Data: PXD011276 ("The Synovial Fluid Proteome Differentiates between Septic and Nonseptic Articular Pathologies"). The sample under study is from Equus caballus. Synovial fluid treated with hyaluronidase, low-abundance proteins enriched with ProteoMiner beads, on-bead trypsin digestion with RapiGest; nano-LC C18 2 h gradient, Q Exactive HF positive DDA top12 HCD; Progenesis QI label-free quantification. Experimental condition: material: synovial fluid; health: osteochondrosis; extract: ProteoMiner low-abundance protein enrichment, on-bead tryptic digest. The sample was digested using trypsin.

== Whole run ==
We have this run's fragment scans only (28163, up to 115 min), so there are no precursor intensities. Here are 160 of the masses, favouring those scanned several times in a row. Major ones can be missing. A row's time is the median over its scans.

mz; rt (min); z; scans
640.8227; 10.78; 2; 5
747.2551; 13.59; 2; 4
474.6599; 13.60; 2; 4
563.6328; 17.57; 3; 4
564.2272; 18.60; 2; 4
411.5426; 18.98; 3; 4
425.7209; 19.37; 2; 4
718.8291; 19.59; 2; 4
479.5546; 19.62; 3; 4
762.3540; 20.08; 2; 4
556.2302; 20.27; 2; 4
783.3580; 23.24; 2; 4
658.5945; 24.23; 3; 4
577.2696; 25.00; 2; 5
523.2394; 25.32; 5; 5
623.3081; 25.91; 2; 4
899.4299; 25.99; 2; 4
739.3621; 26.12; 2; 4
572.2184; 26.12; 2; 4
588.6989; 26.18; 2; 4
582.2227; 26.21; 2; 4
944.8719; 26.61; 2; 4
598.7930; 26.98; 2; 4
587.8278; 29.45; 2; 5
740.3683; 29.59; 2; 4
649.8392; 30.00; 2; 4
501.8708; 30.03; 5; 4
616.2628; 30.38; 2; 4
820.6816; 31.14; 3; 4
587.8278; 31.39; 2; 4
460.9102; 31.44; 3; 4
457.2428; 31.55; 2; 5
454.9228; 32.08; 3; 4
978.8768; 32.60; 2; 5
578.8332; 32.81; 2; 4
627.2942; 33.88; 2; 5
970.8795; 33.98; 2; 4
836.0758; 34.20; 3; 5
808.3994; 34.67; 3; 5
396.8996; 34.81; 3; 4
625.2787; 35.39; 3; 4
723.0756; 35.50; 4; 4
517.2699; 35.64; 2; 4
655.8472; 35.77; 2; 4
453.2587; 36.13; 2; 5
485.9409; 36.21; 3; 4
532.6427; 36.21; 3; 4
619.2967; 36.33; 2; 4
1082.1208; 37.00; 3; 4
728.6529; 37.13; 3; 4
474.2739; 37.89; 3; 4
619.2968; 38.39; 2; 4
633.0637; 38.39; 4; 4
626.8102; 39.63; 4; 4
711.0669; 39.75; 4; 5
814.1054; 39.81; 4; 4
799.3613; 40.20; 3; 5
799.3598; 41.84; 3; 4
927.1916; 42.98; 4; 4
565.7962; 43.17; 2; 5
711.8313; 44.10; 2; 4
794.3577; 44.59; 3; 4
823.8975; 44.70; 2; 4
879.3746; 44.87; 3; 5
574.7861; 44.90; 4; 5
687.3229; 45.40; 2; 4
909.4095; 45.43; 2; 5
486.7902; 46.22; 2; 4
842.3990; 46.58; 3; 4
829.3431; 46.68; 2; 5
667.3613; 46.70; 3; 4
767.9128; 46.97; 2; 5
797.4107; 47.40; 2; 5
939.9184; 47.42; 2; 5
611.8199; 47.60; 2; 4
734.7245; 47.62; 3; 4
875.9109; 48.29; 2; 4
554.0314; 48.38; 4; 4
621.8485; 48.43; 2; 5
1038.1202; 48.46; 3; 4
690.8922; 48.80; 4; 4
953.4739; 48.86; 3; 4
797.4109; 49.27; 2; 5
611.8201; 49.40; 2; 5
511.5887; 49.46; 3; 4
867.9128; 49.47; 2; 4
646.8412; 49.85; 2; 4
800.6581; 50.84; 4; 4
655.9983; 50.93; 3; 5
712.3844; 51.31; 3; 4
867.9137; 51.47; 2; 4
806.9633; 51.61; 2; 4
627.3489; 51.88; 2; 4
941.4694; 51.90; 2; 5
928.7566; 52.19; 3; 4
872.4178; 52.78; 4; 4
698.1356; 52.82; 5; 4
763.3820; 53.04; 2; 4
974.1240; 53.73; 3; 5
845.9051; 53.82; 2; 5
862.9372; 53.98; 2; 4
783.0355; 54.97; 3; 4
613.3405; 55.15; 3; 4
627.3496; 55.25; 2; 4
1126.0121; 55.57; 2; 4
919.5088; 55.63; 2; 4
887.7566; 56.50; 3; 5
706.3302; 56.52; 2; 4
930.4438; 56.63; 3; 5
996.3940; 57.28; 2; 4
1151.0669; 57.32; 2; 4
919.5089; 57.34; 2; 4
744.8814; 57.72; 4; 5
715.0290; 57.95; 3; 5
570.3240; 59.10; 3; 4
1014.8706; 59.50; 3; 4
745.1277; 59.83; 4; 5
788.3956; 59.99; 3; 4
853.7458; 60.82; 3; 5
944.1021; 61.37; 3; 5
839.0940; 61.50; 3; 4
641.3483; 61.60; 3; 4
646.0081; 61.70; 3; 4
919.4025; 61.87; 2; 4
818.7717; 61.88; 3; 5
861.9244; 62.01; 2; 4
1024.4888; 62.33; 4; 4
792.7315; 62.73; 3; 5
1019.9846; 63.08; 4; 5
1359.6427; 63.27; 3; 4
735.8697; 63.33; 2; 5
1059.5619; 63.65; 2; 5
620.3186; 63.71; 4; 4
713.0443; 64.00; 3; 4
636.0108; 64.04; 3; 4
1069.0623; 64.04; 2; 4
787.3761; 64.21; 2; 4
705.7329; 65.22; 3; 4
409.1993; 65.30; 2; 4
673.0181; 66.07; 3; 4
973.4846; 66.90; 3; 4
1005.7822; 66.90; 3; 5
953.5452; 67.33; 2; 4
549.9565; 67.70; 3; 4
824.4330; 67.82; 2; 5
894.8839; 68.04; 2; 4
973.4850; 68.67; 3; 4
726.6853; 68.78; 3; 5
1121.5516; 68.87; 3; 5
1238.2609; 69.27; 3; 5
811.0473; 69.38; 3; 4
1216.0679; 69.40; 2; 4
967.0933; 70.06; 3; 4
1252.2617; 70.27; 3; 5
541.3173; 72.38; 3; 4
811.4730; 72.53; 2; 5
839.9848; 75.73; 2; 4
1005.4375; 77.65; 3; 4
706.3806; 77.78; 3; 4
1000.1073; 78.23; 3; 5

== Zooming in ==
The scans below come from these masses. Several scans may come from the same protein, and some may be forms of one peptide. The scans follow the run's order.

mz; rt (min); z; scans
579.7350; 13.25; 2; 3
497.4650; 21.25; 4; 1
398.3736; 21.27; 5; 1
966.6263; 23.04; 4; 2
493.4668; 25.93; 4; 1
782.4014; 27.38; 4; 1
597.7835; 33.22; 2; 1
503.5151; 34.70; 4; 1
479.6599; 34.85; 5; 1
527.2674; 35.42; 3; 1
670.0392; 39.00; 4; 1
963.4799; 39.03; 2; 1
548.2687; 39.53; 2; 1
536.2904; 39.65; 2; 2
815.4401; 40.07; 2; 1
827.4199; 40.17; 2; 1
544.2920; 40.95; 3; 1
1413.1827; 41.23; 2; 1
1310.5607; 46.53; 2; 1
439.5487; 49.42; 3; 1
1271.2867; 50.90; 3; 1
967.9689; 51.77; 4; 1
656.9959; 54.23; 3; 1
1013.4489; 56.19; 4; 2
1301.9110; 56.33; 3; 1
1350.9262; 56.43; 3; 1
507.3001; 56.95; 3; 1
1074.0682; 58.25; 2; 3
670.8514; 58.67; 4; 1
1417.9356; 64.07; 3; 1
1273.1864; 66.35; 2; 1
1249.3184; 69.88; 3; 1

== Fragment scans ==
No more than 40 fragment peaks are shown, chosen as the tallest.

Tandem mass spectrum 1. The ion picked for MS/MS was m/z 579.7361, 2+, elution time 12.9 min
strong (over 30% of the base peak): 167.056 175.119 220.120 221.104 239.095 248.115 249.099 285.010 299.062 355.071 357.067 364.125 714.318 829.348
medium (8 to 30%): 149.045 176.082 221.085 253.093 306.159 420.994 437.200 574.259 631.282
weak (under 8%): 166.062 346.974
Peptide: QHDM[Oxidation]GHMMR
Estimated probability: 99%
Runners-up: none close
Protein: Fibronectin (FN1, Q28377)
Explained peaks: [(175.119, "y1"), (248.115, "b2-H2O"), (249.099, "b2-NH3"), (306.159, "y2"), (364.125, "b3-NH3"), (437.200, "y3"), (574.259, "y4"), (631.282, "y5"), (714.318, "y6-CH4SO"), (829.348, "y7-CH4SO")]

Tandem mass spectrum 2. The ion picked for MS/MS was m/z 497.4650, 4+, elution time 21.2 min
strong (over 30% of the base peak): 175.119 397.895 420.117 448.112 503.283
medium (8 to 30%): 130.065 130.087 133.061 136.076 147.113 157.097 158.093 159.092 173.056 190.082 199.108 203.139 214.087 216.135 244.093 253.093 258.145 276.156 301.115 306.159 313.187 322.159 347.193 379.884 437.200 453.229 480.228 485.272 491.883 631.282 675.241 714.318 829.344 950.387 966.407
Relative to scan 1, this peptide measures about 828.37 Da heavier. Recurring here: scan 1's y1, y2, y3 and y5.
Peptide: VGDQWDKQHDM[Oxidation]GHMMR
Estimated probability: 90%
Runners-up: none close
Protein: Fibronectin (FN1, Q28377)
Explained peaks: [(157.097, "b2"), (158.093, "y1-NH3"), (159.092, "imm(W)"), (175.119, "y1"), (306.159, "y2"), (437.200, "y3"), (631.282, "y5"), (714.318, "y6-CH4SO"), (829.344, "y7-CH4SO"), (966.407, "y8-CH4SO")]

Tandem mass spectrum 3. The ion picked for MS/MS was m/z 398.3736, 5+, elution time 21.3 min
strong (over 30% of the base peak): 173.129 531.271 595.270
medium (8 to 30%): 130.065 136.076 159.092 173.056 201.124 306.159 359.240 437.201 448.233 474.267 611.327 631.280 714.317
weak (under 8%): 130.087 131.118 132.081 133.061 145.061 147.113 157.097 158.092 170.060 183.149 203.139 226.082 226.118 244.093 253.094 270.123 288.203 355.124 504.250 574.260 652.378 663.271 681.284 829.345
Peptide: VGDQWDKQHDM[Oxidation]GHMMR with an M+1 precursor
Estimated probability: 75%
Runners-up: VGDQW[Oxidation]DKQHDMGHMMR with an M+1 precursor (10%)
The site of the modification is ambiguous.
Protein: Fibronectin (FN1, Q28377)
Explained peaks for the first candidate: [(157.097, "b2"), (158.092, "y1-NH3"), (159.092, "imm(W)"), (306.159, "y2"), (437.201, "y3"), (574.260, "y4"), (631.280, "y5"), (714.317, "y6-CH4SO"), (829.345, "y7-CH4SO")]

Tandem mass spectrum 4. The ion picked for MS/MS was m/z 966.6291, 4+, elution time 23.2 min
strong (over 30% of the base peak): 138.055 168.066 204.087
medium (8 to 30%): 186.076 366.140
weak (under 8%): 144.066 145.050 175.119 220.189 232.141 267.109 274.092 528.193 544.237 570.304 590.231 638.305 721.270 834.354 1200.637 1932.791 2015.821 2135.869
Peptide: HEEGHMLNC[Carbamidomethyl]TC[Carbamidomethyl]FGQGR, glycosylated (about 1931 Da of glycan, composition uncertain)
Estimated probability: 90%
Runners-up: none close
Protein: Fibronectin (FN1, Q28377)
Explained peaks: [(138.055, "oxonium HexNAc fragment"), (144.066, "oxonium HexNAc fragment"), (168.066, "oxonium HexNAc-2H2O"), (175.119, "y1"), (186.076, "oxonium HexNAc-H2O"), (204.087, "oxonium HexNAc"), (232.141, "y2"), (267.109, "b2"), (366.140, "oxonium HexHexNAc"), (528.193, "oxonium Hex2HexNAc"), (590.231, "b5"), (721.270, "b6"), (834.354, "b7"), (1932.791, "Y0"), (2135.869, "Y1")]

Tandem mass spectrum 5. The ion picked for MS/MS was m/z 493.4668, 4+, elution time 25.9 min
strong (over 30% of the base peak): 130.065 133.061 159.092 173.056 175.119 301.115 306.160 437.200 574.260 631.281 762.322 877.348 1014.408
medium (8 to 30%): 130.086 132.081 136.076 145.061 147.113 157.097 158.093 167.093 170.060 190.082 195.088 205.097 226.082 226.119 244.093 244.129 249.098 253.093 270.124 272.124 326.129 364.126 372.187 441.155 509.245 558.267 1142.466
Relative to scan 2, this peptide measures about 15.99 Da lighter. The peaks in common include that scan's b2, y1, y2, y3 and y5.
Peptide: VGDQWDKQHDMGHMMR
Estimated probability: 99%
Runners-up: none close
Protein: Fibronectin (FN1, Q28377)
Explained peaks: [(145.061, "int GD-CO"), (157.097, "b2"), (158.093, "y1-NH3"), (159.092, "imm(W)"), (167.093, "int GH-CO"), (173.056, "int GD"), (175.119, "y1"), (195.088, "int GH"), (244.093, "int DQ"), (244.129, "a3"), (253.093, "int HD"), (272.124, "b3"), (301.115, "int GDQ"), (306.160, "y2"), (326.129, "int MGH"), (372.187, "int DKQ"), (437.200, "y3"), (441.155, "int HDMG"), (509.245, "int DKQH"), (558.267, "int QWDK"), (574.260, "y4"), (631.281, "y5"), (762.322, "y6"), (877.348, "y7"), (1014.408, "y8"), (1142.466, "y9")]

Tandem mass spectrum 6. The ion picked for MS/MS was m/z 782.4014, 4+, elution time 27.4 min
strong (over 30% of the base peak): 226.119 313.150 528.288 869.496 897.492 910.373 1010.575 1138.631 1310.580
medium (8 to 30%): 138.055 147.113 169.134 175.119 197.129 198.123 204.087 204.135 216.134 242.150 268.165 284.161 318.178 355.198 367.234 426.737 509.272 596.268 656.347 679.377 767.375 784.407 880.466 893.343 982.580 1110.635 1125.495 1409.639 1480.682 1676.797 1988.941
Peptide: KRQDQQIIQPQSPVAVGQSKPGC[Carbamidomethyl]YDNGK
Estimated probability: 99%
Runners-up: none close
Protein: Fibronectin (FN1, Q28377)
Explained peaks: [(147.113, "y1"), (169.134, "int PV-CO"), (197.129, "int PV"), (198.123, "int QP-CO"), (204.135, "y2"), (216.134, "int SK"), (226.119, "int QP"), (242.150, "int QI"), (268.165, "int PVA"), (284.161, "int SPV"), (313.150, "int PQS"), (318.178, "y3"), (355.198, "int SPVA"), (367.234, "int PVAV"), (509.272, "int PQSPV"), (528.288, "b4"), (596.268, "y5"), (656.347, "b5"), (767.375, "b6-NH3"), (784.407, "b6"), (869.496, "a7"), (880.466, "b7-NH3"), (893.343, "y8-NH3"), (897.492, "b7"), (910.373, "y8"), (982.580, "a8"), (1010.575, "b8"), (1110.635, "a9"), (1125.495, "y10"), (1138.631, "b9"), (1310.580, "y12"), (1409.639, "y13"), (1480.682, "y14"), (1676.797, "y16"), (1988.941, "y19")]

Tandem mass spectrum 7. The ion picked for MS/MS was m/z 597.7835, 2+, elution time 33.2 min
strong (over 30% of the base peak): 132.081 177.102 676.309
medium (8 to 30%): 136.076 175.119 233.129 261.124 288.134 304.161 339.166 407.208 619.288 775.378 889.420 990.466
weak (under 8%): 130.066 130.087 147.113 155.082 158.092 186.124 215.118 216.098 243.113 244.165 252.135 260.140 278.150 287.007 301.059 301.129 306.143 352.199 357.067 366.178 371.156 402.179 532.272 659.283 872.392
Peptide: [Carbamidomethyl]-FTNVGPDTMR
Estimated probability: 85%
Runners-up: none close
Protein: Fibronectin (FN1, Q28377)
Explained peaks: [(155.082, "int GP"), (158.092, "y1-NH3"), (175.119, "y1"), (177.102, "a1"), (216.098, "int TN"), (278.150, "a2"), (288.134, "b2-H2O"), (306.143, "b2"), (371.156, "int GPDT"), (402.179, "b3-H2O"), (407.208, "y3"), (619.288, "y5"), (659.283, "y6-NH3"), (676.309, "y6"), (775.378, "y7"), (990.466, "y9")]

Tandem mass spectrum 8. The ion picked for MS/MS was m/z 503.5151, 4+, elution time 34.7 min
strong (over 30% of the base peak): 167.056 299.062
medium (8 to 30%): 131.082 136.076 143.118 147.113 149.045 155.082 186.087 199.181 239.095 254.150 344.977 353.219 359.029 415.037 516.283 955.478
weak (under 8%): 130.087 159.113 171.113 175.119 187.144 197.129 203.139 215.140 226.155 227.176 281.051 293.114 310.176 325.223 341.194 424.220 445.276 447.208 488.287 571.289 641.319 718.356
Peptide: PGVVYEGQLISVQHYGHK
Estimated probability: 90%
Runners-up: none close
Protein: Fibronectin (FN1, Q28377)
Explained peaks: [(130.087, "y1-NH3"), (136.076, "imm(Y)"), (147.113, "y1"), (155.082, "b2"), (226.155, "a3"), (254.150, "b3"), (325.223, "a4"), (341.194, "y3"), (353.219, "b4"), (488.287, "a5"), (516.283, "b5"), (641.319, "y5"), (955.478, "y8")]

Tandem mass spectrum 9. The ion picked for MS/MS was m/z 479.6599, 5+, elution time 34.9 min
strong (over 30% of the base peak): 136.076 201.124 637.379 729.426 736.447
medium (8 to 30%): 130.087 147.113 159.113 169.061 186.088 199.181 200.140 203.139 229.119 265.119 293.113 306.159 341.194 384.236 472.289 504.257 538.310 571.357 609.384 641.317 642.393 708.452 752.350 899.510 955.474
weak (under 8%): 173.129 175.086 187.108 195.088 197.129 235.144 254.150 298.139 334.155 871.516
Against scan 8, this peptide measures about 383.23 Da heavier. Shared peaks include scan 8's y1, y3, y5 and y8. Shifted by that mass: scan 8's b2 to 538.310 (b5 here), b3 to 637.379 (b6 here), b4 to 736.447 (b7 here), b5 to 899.510 (b8 here).
Peptide: [Carbamidomethyl]-GLRPGVVYEGQLISVQHYGHK
Estimated probability: 70%
Runners-up: none close
Protein: Fibronectin (FN1, Q28377), if the peptide is right
Explained peaks: [(130.087, "y1-NH3"), (136.076, "imm(Y)"), (147.113, "y1"), (159.113, "int SV-CO"), (173.129, "int IS-CO"), (186.088, "int GQ"), (187.108, "int SV"), (195.088, "int GH"), (200.140, "a2"), (201.124, "int IS"), (254.150, "int PGV"), (265.119, "int YE-CO"), (293.113, "int YE"), (341.194, "y3"), (384.236, "b3"), (504.257, "y4"), (538.310, "b5"), (609.384, "a6"), (637.379, "b6"), (641.317, "y5"), (708.452, "a7"), (736.447, "b7"), (752.350, "y6-NH3"), (871.516, "a8"), (899.510, "b8"), (955.474, "y8")]

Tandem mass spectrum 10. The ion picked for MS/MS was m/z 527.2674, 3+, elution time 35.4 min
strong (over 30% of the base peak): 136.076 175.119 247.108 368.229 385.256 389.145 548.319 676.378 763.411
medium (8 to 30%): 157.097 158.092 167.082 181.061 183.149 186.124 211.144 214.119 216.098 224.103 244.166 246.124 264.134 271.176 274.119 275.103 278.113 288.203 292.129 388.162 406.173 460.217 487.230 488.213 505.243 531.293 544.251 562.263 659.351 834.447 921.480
Peptide: QYNVGPSASQYPLR
Estimated probability: 99%
Runners-up: none close
Protein: Fibronectin (FN1, Q28377)
Explained peaks: [(136.076, "imm(Y)"), (157.097, "int VG"), (158.092, "y1-NH3"), (175.119, "y1"), (183.149, "int PL-CO"), (186.124, "int NV-CO"), (211.144, "int PL"), (214.119, "int NV"), (216.098, "int SQ"), (264.134, "a2"), (271.176, "y2-NH3"), (274.119, "b2-H2O"), (275.103, "b2-NH3"), (278.113, "int YN"), (288.203, "y2"), (292.129, "b2"), (368.229, "y3-NH3"), (385.256, "y3"), (388.162, "b3-H2O"), (389.145, "b3-NH3"), (406.173, "b3"), (487.230, "b4-H2O"), (488.213, "b4-NH3"), (505.243, "b4"), (531.293, "y4-NH3"), (544.251, "b5-H2O"), (548.319, "y4"), (562.263, "b5"), (659.351, "y5-NH3"), (676.378, "y5"), (763.411, "y6"), (834.447, "y7"), (921.480, "y8")]

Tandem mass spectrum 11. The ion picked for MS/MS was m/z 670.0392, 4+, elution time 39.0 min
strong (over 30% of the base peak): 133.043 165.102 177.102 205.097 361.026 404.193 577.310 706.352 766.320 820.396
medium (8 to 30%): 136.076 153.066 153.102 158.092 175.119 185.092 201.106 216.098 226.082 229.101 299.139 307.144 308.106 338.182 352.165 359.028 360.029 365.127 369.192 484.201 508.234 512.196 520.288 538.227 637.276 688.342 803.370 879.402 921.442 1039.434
Peptide: no confident match

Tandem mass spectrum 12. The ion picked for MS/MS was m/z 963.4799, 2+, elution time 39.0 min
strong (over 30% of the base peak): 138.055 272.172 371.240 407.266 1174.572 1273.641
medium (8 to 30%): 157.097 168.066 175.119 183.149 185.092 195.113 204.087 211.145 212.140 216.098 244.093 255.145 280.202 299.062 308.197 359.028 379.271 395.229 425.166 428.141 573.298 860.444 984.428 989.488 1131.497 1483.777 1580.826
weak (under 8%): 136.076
Peptide: EESPPLVGQQ[Deamidated]STVSDVPR
Estimated probability: 95%
Runners-up: none close
Protein: Fibronectin (FN1, Q28377)
Explained peaks: [(157.097, "int VG"), (175.119, "y1"), (183.149, "int PL-CO"), (185.092, "int SP"), (195.113, "int PP"), (211.145, "int PL"), (255.145, "y2-NH3"), (272.172, "y2"), (308.197, "int PPL"), (371.240, "y3"), (395.229, "int SPPL"), (407.266, "int PPLV"), (425.166, "b4-H2O"), (573.298, "y5"), (860.444, "y8"), (989.488, "y9"), (1174.572, "y11"), (1273.641, "y12"), (1483.777, "y14"), (1580.826, "y15")]

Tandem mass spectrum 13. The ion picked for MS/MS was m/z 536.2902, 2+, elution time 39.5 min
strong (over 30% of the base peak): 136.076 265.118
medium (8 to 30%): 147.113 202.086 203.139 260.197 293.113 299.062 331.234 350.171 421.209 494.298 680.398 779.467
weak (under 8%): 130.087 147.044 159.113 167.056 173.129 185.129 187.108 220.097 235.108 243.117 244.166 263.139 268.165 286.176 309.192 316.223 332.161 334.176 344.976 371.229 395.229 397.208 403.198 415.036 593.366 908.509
Peptide: YEVSVYALK
Estimated probability: 99%
Runners-up: none close
Protein: Fibronectin (FN1, Q28377)
Explained peaks: [(130.087, "y1-NH3"), (136.076, "imm(Y)"), (147.113, "y1"), (159.113, "int VS-CO"), (185.129, "int AL"), (187.108, "int VS"), (235.108, "int YA"), (260.197, "y2"), (263.139, "int VY"), (265.118, "a2"), (268.165, "int VSV-H2O"), (286.176, "int VSV"), (293.113, "b2"), (331.234, "y3"), (332.161, "int SVY-H2O"), (334.176, "int VYA"), (350.171, "int SVY"), (421.209, "int SVYA"), (494.298, "y4"), (593.366, "y5"), (680.398, "y6"), (779.467, "y7"), (908.509, "y8")]

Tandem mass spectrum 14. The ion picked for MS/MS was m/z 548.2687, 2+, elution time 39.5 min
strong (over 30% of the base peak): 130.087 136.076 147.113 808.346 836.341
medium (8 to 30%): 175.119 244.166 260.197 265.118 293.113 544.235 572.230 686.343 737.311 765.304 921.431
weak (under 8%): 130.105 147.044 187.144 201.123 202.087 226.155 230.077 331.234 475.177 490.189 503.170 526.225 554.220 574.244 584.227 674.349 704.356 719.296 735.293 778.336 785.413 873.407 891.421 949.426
Peptide: not identified

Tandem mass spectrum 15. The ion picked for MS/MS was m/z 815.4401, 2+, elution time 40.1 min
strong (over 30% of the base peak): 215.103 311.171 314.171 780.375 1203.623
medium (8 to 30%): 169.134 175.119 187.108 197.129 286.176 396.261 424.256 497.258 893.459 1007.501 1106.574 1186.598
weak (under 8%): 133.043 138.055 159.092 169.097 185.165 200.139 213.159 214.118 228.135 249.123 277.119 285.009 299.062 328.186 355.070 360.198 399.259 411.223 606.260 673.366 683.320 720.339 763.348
Peptide: VDVLPVNLPGEHGQR
Estimated probability: 99%
Runners-up: none close
Protein: Fibronectin (FN1, Q28377)
Explained peaks: [(169.134, "int PV-CO"), (175.119, "y1"), (185.165, "int VL-CO"), (187.108, "a2"), (197.129, "int PV"), (200.139, "int NL-CO"), (213.159, "int VL"), (214.118, "int VN"), (215.103, "b2"), (228.135, "int NL"), (286.176, "a3"), (311.171, "int PVN"), (314.171, "b3"), (328.186, "int DVL"), (360.198, "y3"), (424.256, "int LPVN"), (497.258, "y4"), (606.260, "int PGEHGQ"), (683.320, "y6"), (763.348, "y7-NH3"), (780.375, "y7"), (893.459, "y8"), (1007.501, "y9"), (1106.574, "y10"), (1186.598, "y11-NH3"), (1203.623, "y11")]

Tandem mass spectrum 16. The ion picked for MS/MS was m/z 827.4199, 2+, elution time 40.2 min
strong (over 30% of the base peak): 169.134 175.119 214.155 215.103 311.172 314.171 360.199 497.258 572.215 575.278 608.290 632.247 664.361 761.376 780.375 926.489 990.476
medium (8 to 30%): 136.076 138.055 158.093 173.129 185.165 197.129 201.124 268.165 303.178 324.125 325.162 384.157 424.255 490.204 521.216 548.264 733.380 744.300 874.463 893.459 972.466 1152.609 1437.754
Peptide: unidentified

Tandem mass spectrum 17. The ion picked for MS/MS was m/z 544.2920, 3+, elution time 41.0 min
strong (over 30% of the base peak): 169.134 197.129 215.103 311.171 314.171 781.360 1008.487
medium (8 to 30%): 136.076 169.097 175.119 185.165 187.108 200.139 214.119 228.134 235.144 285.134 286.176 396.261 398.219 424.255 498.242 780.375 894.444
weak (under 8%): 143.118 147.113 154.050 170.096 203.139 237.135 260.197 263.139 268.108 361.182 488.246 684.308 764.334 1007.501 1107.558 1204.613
Relative to scan 15, this peptide measures about 0.99 Da heavier. Shared peaks include scan 15's b2, b3 and y1. Moved by the same mass: scan 15's y3 to 361.182, y4 to 498.242, y6 to 684.308, y7 to 781.360, y8 to 894.444.
Peptide: VDVLPVNLPGEHGQ[Deamidated]R
Estimated probability: 98%
Runners-up: none close
Protein: Fibronectin (FN1, Q28377)
Explained peaks: [(169.134, "int PV-CO"), (175.119, "y1"), (187.108, "a2"), (197.129, "int PV"), (200.139, "int NL-CO"), (214.119, "int VN"), (215.103, "b2"), (228.134, "int NL"), (286.176, "a3"), (311.171, "int PVN"), (314.171, "b3"), (361.182, "y3"), (424.255, "int LPVN"), (498.242, "y4"), (684.308, "y6"), (764.334, "y7-NH3"), (781.360, "y7"), (894.444, "y8"), (1008.487, "y9"), (1107.558, "y10"), (1204.613, "y11")]

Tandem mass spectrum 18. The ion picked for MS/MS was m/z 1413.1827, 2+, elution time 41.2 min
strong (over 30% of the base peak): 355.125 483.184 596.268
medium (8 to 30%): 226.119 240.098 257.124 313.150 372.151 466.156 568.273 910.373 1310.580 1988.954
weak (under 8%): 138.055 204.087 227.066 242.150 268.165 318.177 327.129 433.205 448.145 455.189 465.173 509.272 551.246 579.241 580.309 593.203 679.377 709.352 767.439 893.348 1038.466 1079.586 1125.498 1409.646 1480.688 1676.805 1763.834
Compared with scan 6, the neutral mass is about 301.23 Da lighter. Shared peaks include scan 6's y3, y8, y10, y12, y13, y14, y16 and y19. Moved by the same mass: that scan's b4 to 227.066 (b2 here), b5 to 355.125 (b3 here), b6 to 483.184 (b4 here), b7 to 596.268 (b5 here), b8 to 709.352 (b6 here).
Peptide: [Gln->pyro-Glu]-QDQQIIQPQSPVAVGQSKPGC[Carbamidomethyl]YDNGK
Estimated probability: 95%
Runners-up: none close
Protein: Fibronectin (FN1, Q28377)
Explained peaks: [(226.119, "int QP"), (227.066, "b2"), (242.150, "int QI"), (257.124, "int QQ"), (268.165, "int PVA"), (313.150, "int PQS"), (318.177, "y3"), (327.129, "a3"), (355.125, "b3"), (372.151, "int DQQ"), (433.205, "y4"), (455.189, "a4"), (465.173, "b4-H2O"), (466.156, "b4-NH3"), (483.184, "b4"), (509.272, "int PQSPV"), (568.273, "a5"), (579.241, "b5-NH3"), (580.309, "int PQSPVA"), (593.203, "int PGC[Carbamidomethyl]YD"), (596.268, "b5"), (709.352, "b6"), (893.348, "y8-NH3"), (910.373, "y8"), (1038.466, "y9"), (1125.498, "y10"), (1310.580, "y12"), (1409.646, "y13"), (1480.688, "y14"), (1676.805, "y16"), (1763.834, "y17"), (1988.954, "y19")]

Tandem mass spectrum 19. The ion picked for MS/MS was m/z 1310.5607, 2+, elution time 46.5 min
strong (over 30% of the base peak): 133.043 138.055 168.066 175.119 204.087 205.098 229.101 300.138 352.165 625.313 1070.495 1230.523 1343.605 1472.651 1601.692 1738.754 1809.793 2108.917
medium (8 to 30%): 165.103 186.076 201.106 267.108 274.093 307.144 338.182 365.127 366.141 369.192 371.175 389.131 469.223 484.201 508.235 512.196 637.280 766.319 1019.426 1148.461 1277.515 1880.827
Peptide: FGFC[Carbamidomethyl]PMAAHEEIC[Carbamidomethyl]TTNEGVMYR
Estimated probability: 99%
Runners-up: none close
Protein: Fibronectin (FN1, Q28377)
Explained peaks: [(133.043, "imm(C(cam))"), (175.119, "y1"), (201.106, "int PM-CO"), (205.098, "b2"), (229.101, "int PM"), (267.108, "int HE"), (300.138, "int PMA"), (338.182, "y2"), (352.165, "b3"), (365.127, "int GFC[Carbamidomethyl]"), (371.175, "int PMAA"), (389.131, "int C[Carbamidomethyl]PM"), (469.223, "y3"), (484.201, "a4"), (508.235, "int PMAAH"), (512.196, "b4"), (625.313, "y5"), (637.280, "int PMAAHE"), (1019.426, "b9"), (1070.495, "y9"), (1148.461, "b10"), (1230.523, "y10"), (1277.515, "b11"), (1343.605, "y11"), (1472.651, "y12"), (1601.692, "y13"), (1738.754, "y14"), (1809.793, "y15"), (1880.827, "y16"), (2108.917, "y18")]

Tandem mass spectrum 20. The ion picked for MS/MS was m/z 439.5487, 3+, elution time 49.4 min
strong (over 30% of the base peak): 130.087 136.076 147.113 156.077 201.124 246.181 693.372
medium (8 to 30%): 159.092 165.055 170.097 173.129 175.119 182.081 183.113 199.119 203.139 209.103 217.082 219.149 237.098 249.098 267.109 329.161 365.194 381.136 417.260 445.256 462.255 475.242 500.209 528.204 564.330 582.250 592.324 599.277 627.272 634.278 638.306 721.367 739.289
Peptide: DLQFVEVTDVK with an aluminium ion in place of three protons (+23.958 Da) (unlocalised)
Estimated probability: 90%
Runners-up: none close
Protein: Fibronectin (FN1, Q28377)
Explained peaks: [(130.087, "y1-NH3"), (147.113, "y1"), (246.181, "y2"), (381.136, "b3"), (462.255, "y4"), (500.209, "a4"), (528.204, "b4"), (599.277, "a5"), (627.272, "b5"), (739.289, "b6-NH3")]

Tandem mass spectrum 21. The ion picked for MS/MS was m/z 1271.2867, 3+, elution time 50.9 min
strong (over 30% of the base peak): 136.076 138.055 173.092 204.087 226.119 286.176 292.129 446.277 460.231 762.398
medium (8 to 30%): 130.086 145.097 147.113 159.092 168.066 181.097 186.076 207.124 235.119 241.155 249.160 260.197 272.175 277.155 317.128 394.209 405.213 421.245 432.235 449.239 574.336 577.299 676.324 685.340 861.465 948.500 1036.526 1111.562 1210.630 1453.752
Peptide: TAIYQPQPHPQPAPYGHC[Carbamidomethyl]VTDSGVVYSVGMQWLK
Estimated probability: 90%
Runners-up: none close
Protein: Fibronectin (FN1, Q28377)
Explained peaks: [(130.086, "y1-NH3"), (136.076, "imm(Y)"), (145.097, "a2"), (147.113, "y1"), (159.092, "imm(W)"), (173.092, "b2"), (207.124, "int PH-CO"), (226.119, "int QP"), (235.119, "int PH"), (249.160, "int IY-CO"), (260.197, "y2"), (277.155, "int IY"), (286.176, "b3"), (292.129, "int YQ"), (317.128, "int GMQ"), (394.209, "int PQPA"), (405.213, "int IYQ"), (421.245, "a4"), (446.277, "y3"), (449.239, "b4"), (460.231, "int PQPH"), (574.336, "y4"), (577.299, "b5"), (685.340, "int PQPHPQ"), (762.398, "y6"), (861.465, "y7"), (948.500, "y8"), (1036.526, "b9"), (1111.562, "y9"), (1210.630, "y10"), (1453.752, "y13")]

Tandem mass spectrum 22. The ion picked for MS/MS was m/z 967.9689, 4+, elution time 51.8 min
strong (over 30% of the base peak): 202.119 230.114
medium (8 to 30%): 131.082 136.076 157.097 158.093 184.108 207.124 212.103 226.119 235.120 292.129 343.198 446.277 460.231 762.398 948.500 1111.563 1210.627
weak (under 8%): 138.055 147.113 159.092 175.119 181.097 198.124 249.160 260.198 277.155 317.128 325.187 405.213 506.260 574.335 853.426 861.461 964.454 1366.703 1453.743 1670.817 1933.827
Peptide: [Carbamidomethyl]-TAIYQPQPHPQPAPYGHC[Carbamidomethyl]VTDSGVVYSVGMQWLK
Estimated probability: 40%
Runners-up: none close
Protein: Fibronectin (FN1, Q28377), if the peptide is right
Explained peaks: [(131.082, "a1"), (136.076, "imm(Y)"), (147.113, "y1"), (157.097, "int GV"), (159.092, "imm(W)"), (198.124, "int QP-CO"), (202.119, "a2"), (207.124, "int PH-CO"), (212.103, "b2-H2O"), (226.119, "int QP"), (230.114, "b2"), (235.120, "int PH"), (249.160, "int IY-CO"), (260.198, "y2"), (277.155, "int IY"), (292.129, "int YQ"), (317.128, "int GMQ"), (325.187, "b3-H2O"), (343.198, "b3"), (405.213, "int IYQ"), (446.277, "y3"), (460.231, "int PQPH"), (506.260, "b4"), (574.335, "y4"), (762.398, "y6"), (861.461, "y7"), (948.500, "y8"), (1111.563, "y9"), (1210.627, "y10"), (1453.743, "y13")]

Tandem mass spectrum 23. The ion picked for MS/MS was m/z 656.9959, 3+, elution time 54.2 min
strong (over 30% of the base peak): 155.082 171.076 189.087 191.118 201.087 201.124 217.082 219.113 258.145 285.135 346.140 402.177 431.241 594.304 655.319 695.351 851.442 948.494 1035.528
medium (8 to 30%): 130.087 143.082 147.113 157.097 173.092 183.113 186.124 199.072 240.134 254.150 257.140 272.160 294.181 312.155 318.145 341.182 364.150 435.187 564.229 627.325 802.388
Peptide: N[Deamidated]TFAEVTGLSPGVTYHFK
Estimated probability: 98%
Runners-up: none close
Protein: Fibronectin (FN1, Q28377)
Explained peaks: [(130.087, "y1-NH3"), (147.113, "y1"), (155.082, "int PG"), (157.097, "int GV"), (173.092, "int AE-CO"), (183.113, "int VT-H2O"), (189.087, "a2"), (191.118, "int FA-CO"), (199.072, "b2-H2O"), (201.087, "int AE"), (201.124, "int VT"), (217.082, "b2"), (219.113, "int FA"), (240.134, "int VTG-H2O"), (254.150, "int PGV"), (257.140, "int HF-CO"), (258.145, "int VTG"), (272.160, "int TGL"), (285.135, "int HF"), (294.181, "y2"), (341.182, "int SPGV"), (346.140, "b3-H2O"), (364.150, "b3"), (402.177, "int TYH"), (431.241, "y3"), (435.187, "b4"), (564.229, "b5"), (594.304, "y4"), (655.319, "int PGVTYH"), (695.351, "y5"), (851.442, "y7"), (948.494, "y8"), (1035.528, "y9")]

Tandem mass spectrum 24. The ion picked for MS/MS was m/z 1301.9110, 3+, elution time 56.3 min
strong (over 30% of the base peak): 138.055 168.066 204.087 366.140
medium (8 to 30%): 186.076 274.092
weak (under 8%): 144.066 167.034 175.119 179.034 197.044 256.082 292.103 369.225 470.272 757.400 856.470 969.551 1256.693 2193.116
Peptide: none found

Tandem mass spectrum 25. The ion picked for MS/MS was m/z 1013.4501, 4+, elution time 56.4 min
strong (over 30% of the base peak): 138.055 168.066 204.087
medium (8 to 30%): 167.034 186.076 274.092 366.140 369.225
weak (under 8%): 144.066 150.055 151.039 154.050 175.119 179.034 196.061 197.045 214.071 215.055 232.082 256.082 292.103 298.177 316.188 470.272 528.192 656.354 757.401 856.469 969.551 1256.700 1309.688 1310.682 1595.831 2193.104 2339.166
Peptide: FIN[Glycan:HexNAc4Hex5Fuc1NeuAc1]ETESTVIVTWTPPR with an M+1 precursor
Estimated probability: 90%
Runners-up: none close
Protein: Fibronectin (FN1, Q28377)
Explained peaks: [(138.055, "oxonium HexNAc fragment"), (144.066, "oxonium HexNAc fragment"), (168.066, "oxonium HexNAc-2H2O"), (175.119, "y1"), (186.076, "oxonium HexNAc-H2O"), (204.087, "oxonium HexNAc"), (274.092, "oxonium NeuAc-H2O"), (292.103, "oxonium NeuAc"), (366.140, "oxonium HexHexNAc"), (369.225, "y3"), (470.272, "y4"), (528.192, "oxonium Hex2HexNAc"), (656.354, "y5"), (757.401, "y6"), (856.469, "y7"), (969.551, "y8"), (1256.700, "y11"), (2193.104, "Y1"), (2339.166, "Y1+Fuc")]

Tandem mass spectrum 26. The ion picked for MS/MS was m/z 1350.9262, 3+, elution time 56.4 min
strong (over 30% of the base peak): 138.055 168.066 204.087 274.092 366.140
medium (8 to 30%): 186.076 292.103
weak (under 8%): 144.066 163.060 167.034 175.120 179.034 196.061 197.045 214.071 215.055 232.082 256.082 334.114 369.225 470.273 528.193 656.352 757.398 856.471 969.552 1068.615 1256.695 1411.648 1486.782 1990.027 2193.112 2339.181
Peptide: FIN[Glycan:HexNAc4Hex5Fuc1NeuAc1]ETESTVIVTWTPPR with an M+1 precursor
Estimated probability: 90%
Runners-up: none close
Protein: Fibronectin (FN1, Q28377)
Explained peaks: [(138.055, "oxonium HexNAc fragment"), (144.066, "oxonium HexNAc fragment"), (168.066, "oxonium HexNAc-2H2O"), (175.120, "y1"), (186.076, "oxonium HexNAc-H2O"), (204.087, "oxonium HexNAc"), (274.092, "oxonium NeuAc-H2O"), (292.103, "oxonium NeuAc"), (366.140, "oxonium HexHexNAc"), (369.225, "y3"), (470.273, "y4"), (528.193, "oxonium Hex2HexNAc"), (656.352, "y5"), (757.398, "y6"), (856.471, "y7"), (969.552, "y8"), (1068.615, "y9"), (1256.695, "y11"), (1486.782, "y13"), (1990.027, "Y0"), (2193.112, "Y1"), (2339.181, "Y1+Fuc")]

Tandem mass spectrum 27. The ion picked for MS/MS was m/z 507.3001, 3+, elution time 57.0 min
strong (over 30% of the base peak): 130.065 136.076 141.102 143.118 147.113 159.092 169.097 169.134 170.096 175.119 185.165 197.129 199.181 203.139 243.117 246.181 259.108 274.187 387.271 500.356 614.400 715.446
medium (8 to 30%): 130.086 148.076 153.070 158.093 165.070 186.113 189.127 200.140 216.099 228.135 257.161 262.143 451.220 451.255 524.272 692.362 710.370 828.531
Peptide: APPPSIELTNLLVR
Estimated probability: 99%
Runners-up: none close
Protein: Fibronectin (FN1, Q28377)
Explained peaks: [(141.102, "a2"), (158.093, "y1-NH3"), (169.097, "b2"), (175.119, "y1"), (257.161, "y2-NH3"), (274.187, "y2"), (387.271, "y3"), (500.356, "y4"), (524.272, "int PPSIE"), (614.400, "y5"), (692.362, "b7"), (715.446, "y6"), (828.531, "y7")]

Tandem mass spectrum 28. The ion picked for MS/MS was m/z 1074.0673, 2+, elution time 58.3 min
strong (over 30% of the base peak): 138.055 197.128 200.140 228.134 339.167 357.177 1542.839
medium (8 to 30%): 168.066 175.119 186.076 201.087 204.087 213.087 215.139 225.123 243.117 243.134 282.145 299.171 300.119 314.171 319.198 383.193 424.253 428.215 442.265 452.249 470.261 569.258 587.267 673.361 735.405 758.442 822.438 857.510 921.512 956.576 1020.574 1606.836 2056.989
Peptide: EINLAPDSTSVVVSGLM[Oxidation]VATK
Estimated probability: 90%
Runners-up: none close
Protein: Fibronectin (FN1, Q28377)
Explained peaks: [(200.140, "int IN-CO"), (213.087, "int PD"), (215.139, "a2"), (225.123, "b2-H2O"), (228.134, "int IN"), (243.134, "b2"), (299.171, "int NLA"), (300.119, "int PDS"), (319.198, "y3"), (339.167, "b3-H2O"), (357.177, "b3"), (442.265, "a4"), (452.249, "b4-H2O"), (470.261, "b4"), (587.267, "int PDSTSV"), (735.405, "y7"), (758.442, "y8-CH4SO"), (822.438, "y8"), (857.510, "y9-CH4SO"), (921.512, "y9"), (956.576, "y10-CH4SO"), (1020.574, "y10"), (1542.839, "y16-CH4SO"), (1606.836, "y16")]

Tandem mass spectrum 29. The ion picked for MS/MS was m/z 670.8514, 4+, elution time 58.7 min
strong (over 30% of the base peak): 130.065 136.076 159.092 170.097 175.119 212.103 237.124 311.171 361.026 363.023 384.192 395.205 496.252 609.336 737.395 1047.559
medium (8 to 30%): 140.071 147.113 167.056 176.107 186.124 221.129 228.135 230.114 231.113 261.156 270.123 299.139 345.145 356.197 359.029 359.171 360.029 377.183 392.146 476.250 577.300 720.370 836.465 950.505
Peptide: FTQVTPTSLTAQWTAPNVQLTGYR
Estimated probability: 90%
Runners-up: none close
Protein: Fibronectin (FN1, Q28377)
Explained peaks: [(136.076, "imm(Y)"), (159.092, "imm(W)"), (175.119, "y1"), (212.103, "int PN"), (221.129, "a2"), (228.135, "int QV"), (230.114, "int TQ"), (231.113, "b2-H2O"), (311.171, "int PNV"), (359.171, "b3-H2O"), (377.183, "b3"), (395.205, "y3"), (476.250, "b4"), (496.252, "y4"), (577.300, "b5"), (609.336, "y5"), (720.370, "y6-NH3"), (737.395, "y6"), (836.465, "y7"), (950.505, "y8"), (1047.559, "y9")]

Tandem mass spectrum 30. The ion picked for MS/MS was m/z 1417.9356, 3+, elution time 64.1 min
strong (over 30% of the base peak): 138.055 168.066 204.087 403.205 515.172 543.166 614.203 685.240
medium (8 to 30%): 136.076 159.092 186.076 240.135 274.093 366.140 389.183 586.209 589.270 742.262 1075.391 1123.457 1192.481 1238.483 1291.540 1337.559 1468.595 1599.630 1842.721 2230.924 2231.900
Peptide: C[Pyro-carbamidomethyl]FDHAAGTSYVVGETWEKPYQGWMMVDC[Carbamidomethyl]TC[Carbamidomethyl]LGEGNGR
Estimated probability: 35%
Runners-up: none close
Protein: Fibronectin (FN1, Q28377), if the peptide is right
Explained peaks: [(136.076, "imm(Y)"), (159.092, "imm(W)"), (389.183, "int PYQ"), (403.205, "y4"), (515.172, "a4"), (543.166, "b4"), (586.209, "a5"), (589.270, "y6"), (614.203, "b5"), (685.240, "b6"), (742.262, "b7"), (1075.391, "b10-H2O"), (1123.457, "y10"), (1192.481, "b11"), (1238.483, "y11"), (1291.540, "b12"), (1337.559, "y12"), (1468.595, "y13"), (1599.630, "y14"), (1842.721, "y16"), (2230.924, "y19")]

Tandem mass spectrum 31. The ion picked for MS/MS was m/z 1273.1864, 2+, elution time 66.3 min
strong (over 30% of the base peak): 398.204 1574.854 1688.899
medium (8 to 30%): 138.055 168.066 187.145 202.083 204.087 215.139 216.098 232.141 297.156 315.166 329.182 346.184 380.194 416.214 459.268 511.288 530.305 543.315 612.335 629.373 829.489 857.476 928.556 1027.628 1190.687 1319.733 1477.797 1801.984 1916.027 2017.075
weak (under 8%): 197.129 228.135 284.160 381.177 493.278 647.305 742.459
Peptide: NSITLTNLNPGTEYVVSIVALNGR
Estimated probability: 99%
Runners-up: none close
Protein: Fibronectin (FN1, Q28377)
Explained peaks: [(187.145, "int IT-CO"), (197.129, "int IT-H2O"), (202.083, "b2"), (215.139, "int IT"), (216.098, "int TN"), (228.135, "int NL"), (232.141, "y2"), (297.156, "b3-H2O"), (315.166, "b3"), (329.182, "int LTN"), (346.184, "y3"), (398.204, "b4-H2O"), (416.214, "b4"), (459.268, "y4"), (511.288, "b5-H2O"), (530.305, "y5"), (612.335, "b6-H2O"), (629.373, "y6"), (647.305, "int PGTEYV"), (742.459, "y7"), (829.489, "y8"), (857.476, "b8"), (928.556, "y9"), (1027.628, "y10"), (1190.687, "y11"), (1319.733, "y12"), (1477.797, "y14"), (1574.854, "y15"), (1688.899, "y16"), (1801.984, "y17"), (1916.027, "y18"), (2017.075, "y19")]

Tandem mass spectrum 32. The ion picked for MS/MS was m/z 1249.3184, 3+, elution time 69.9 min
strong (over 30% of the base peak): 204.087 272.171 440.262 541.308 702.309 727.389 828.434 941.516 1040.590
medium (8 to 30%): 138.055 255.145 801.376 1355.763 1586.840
Peptide: ATGVFTTLQSPGSIPPYNTEVTETTIVITWTPAPR
Estimated probability: 60%
Runners-up: none close
Protein: Fibronectin (FN1, Q28377), if the peptide is right
Explained peaks: [(255.145, "y2-NH3"), (272.171, "y2"), (440.262, "y4"), (541.308, "y5"), (702.309, "int PPYNTE"), (727.389, "y6"), (828.434, "y7"), (941.516, "y8"), (1040.590, "y9"), (1355.763, "y12")]

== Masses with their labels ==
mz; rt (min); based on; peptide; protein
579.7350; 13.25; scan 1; QHDM[Oxidation]GHMMR; FN1
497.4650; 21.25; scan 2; VGDQWDKQHDM[Oxidation]GHMMR; FN1
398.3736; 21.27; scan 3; VGDQWDKQHDM[Oxidation]GHMMR with an M+1 precursor (site uncertain); FN1
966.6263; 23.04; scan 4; HEEGHMLNC[Carbamidomethyl]TC[Carbamidomethyl]FGQGR with an N-glycan of about 1931 Da, composition not settled; FN1
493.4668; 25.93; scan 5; VGDQWDKQHDMGHMMR; FN1
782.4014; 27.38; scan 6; KRQDQQIIQPQSPVAVGQSKPGC[Carbamidomethyl]YDNGK; FN1
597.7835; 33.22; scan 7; [Carbamidomethyl]-FTNVGPDTMR; FN1
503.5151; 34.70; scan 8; PGVVYEGQLISVQHYGHK; FN1
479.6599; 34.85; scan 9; [Carbamidomethyl]-GLRPGVVYEGQLISVQHYGHK (uncertain); FN1, if the peptide is right
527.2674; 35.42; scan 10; QYNVGPSASQYPLR; FN1
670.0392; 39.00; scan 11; unknown; -
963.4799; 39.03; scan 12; EESPPLVGQQ[Deamidated]STVSDVPR; FN1
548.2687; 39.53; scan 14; unknown; -
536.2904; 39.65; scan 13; YEVSVYALK; FN1
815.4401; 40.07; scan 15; VDVLPVNLPGEHGQR; FN1
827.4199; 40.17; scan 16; unknown; -
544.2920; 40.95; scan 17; VDVLPVNLPGEHGQ[Deamidated]R; FN1
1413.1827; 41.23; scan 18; [Gln->pyro-Glu]-QDQQIIQPQSPVAVGQSKPGC[Carbamidomethyl]YDNGK; FN1
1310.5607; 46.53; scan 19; FGFC[Carbamidomethyl]PMAAHEEIC[Carbamidomethyl]TTNEGVMYR; FN1
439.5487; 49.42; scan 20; DLQFVEVTDVK, carrying an aluminium ion in place of three protons (+23.958 Da) at an undetermined site; FN1
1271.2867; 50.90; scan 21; TAIYQPQPHPQPAPYGHC[Carbamidomethyl]VTDSGVVYSVGMQWLK; FN1
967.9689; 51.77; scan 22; [Carbamidomethyl]-TAIYQPQPHPQPAPYGHC[Carbamidomethyl]VTDSGVVYSVGMQWLK (only a guess); FN1, if the peptide is right
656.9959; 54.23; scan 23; N[Deamidated]TFAEVTGLSPGVTYHFK; FN1
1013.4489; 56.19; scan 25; FIN[Glycan:HexNAc4Hex5Fuc1NeuAc1]ETESTVIVTWTPPR with an M+1 precursor; FN1
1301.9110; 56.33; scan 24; unknown; -
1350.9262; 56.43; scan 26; FIN[Glycan:HexNAc4Hex5Fuc1NeuAc1]ETESTVIVTWTPPR with an M+1 precursor; FN1
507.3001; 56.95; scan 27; APPPSIELTNLLVR; FN1
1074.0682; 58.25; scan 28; EINLAPDSTSVVVSGLM[Oxidation]VATK; FN1
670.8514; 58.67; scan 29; FTQVTPTSLTAQWTAPNVQLTGYR; FN1
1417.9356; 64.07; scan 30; C[Pyro-carbamidomethyl]FDHAAGTSYVVGETWEKPYQGWMMVDC[Carbamidomethyl]TC[Carbamidomethyl]LGEGNGR (only a guess); FN1, if the peptide is right
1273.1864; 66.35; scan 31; NSITLTNLNPGTEYVVSIVALNGR; FN1
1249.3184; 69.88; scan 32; ATGVFTTLQSPGSIPPYNTEVTETTIVITWTPAPR (uncertain); FN1, if the peptide is right

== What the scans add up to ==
- Scans 1, 2, 3, 4, 5, 6, 7, 8, 10, 12, 13, 15, 17, 18, 19, 20, 21, 23, 25, 26, 27, 28, 29 and 31: 20 peptides of Fibronectin (FN1, Q28377). These scans cover residues 30-57, 291-324, 458-495, 535-550, 673-690, 912-922, 939-953, 959-976, 1005-1021, 1041-1054, 1366-1375, 1379-1392, 1502-1543, 1821-1844 and 1858-1887 of its 2477 residues. Scans 9, 22, 30 and 32 may belong here too.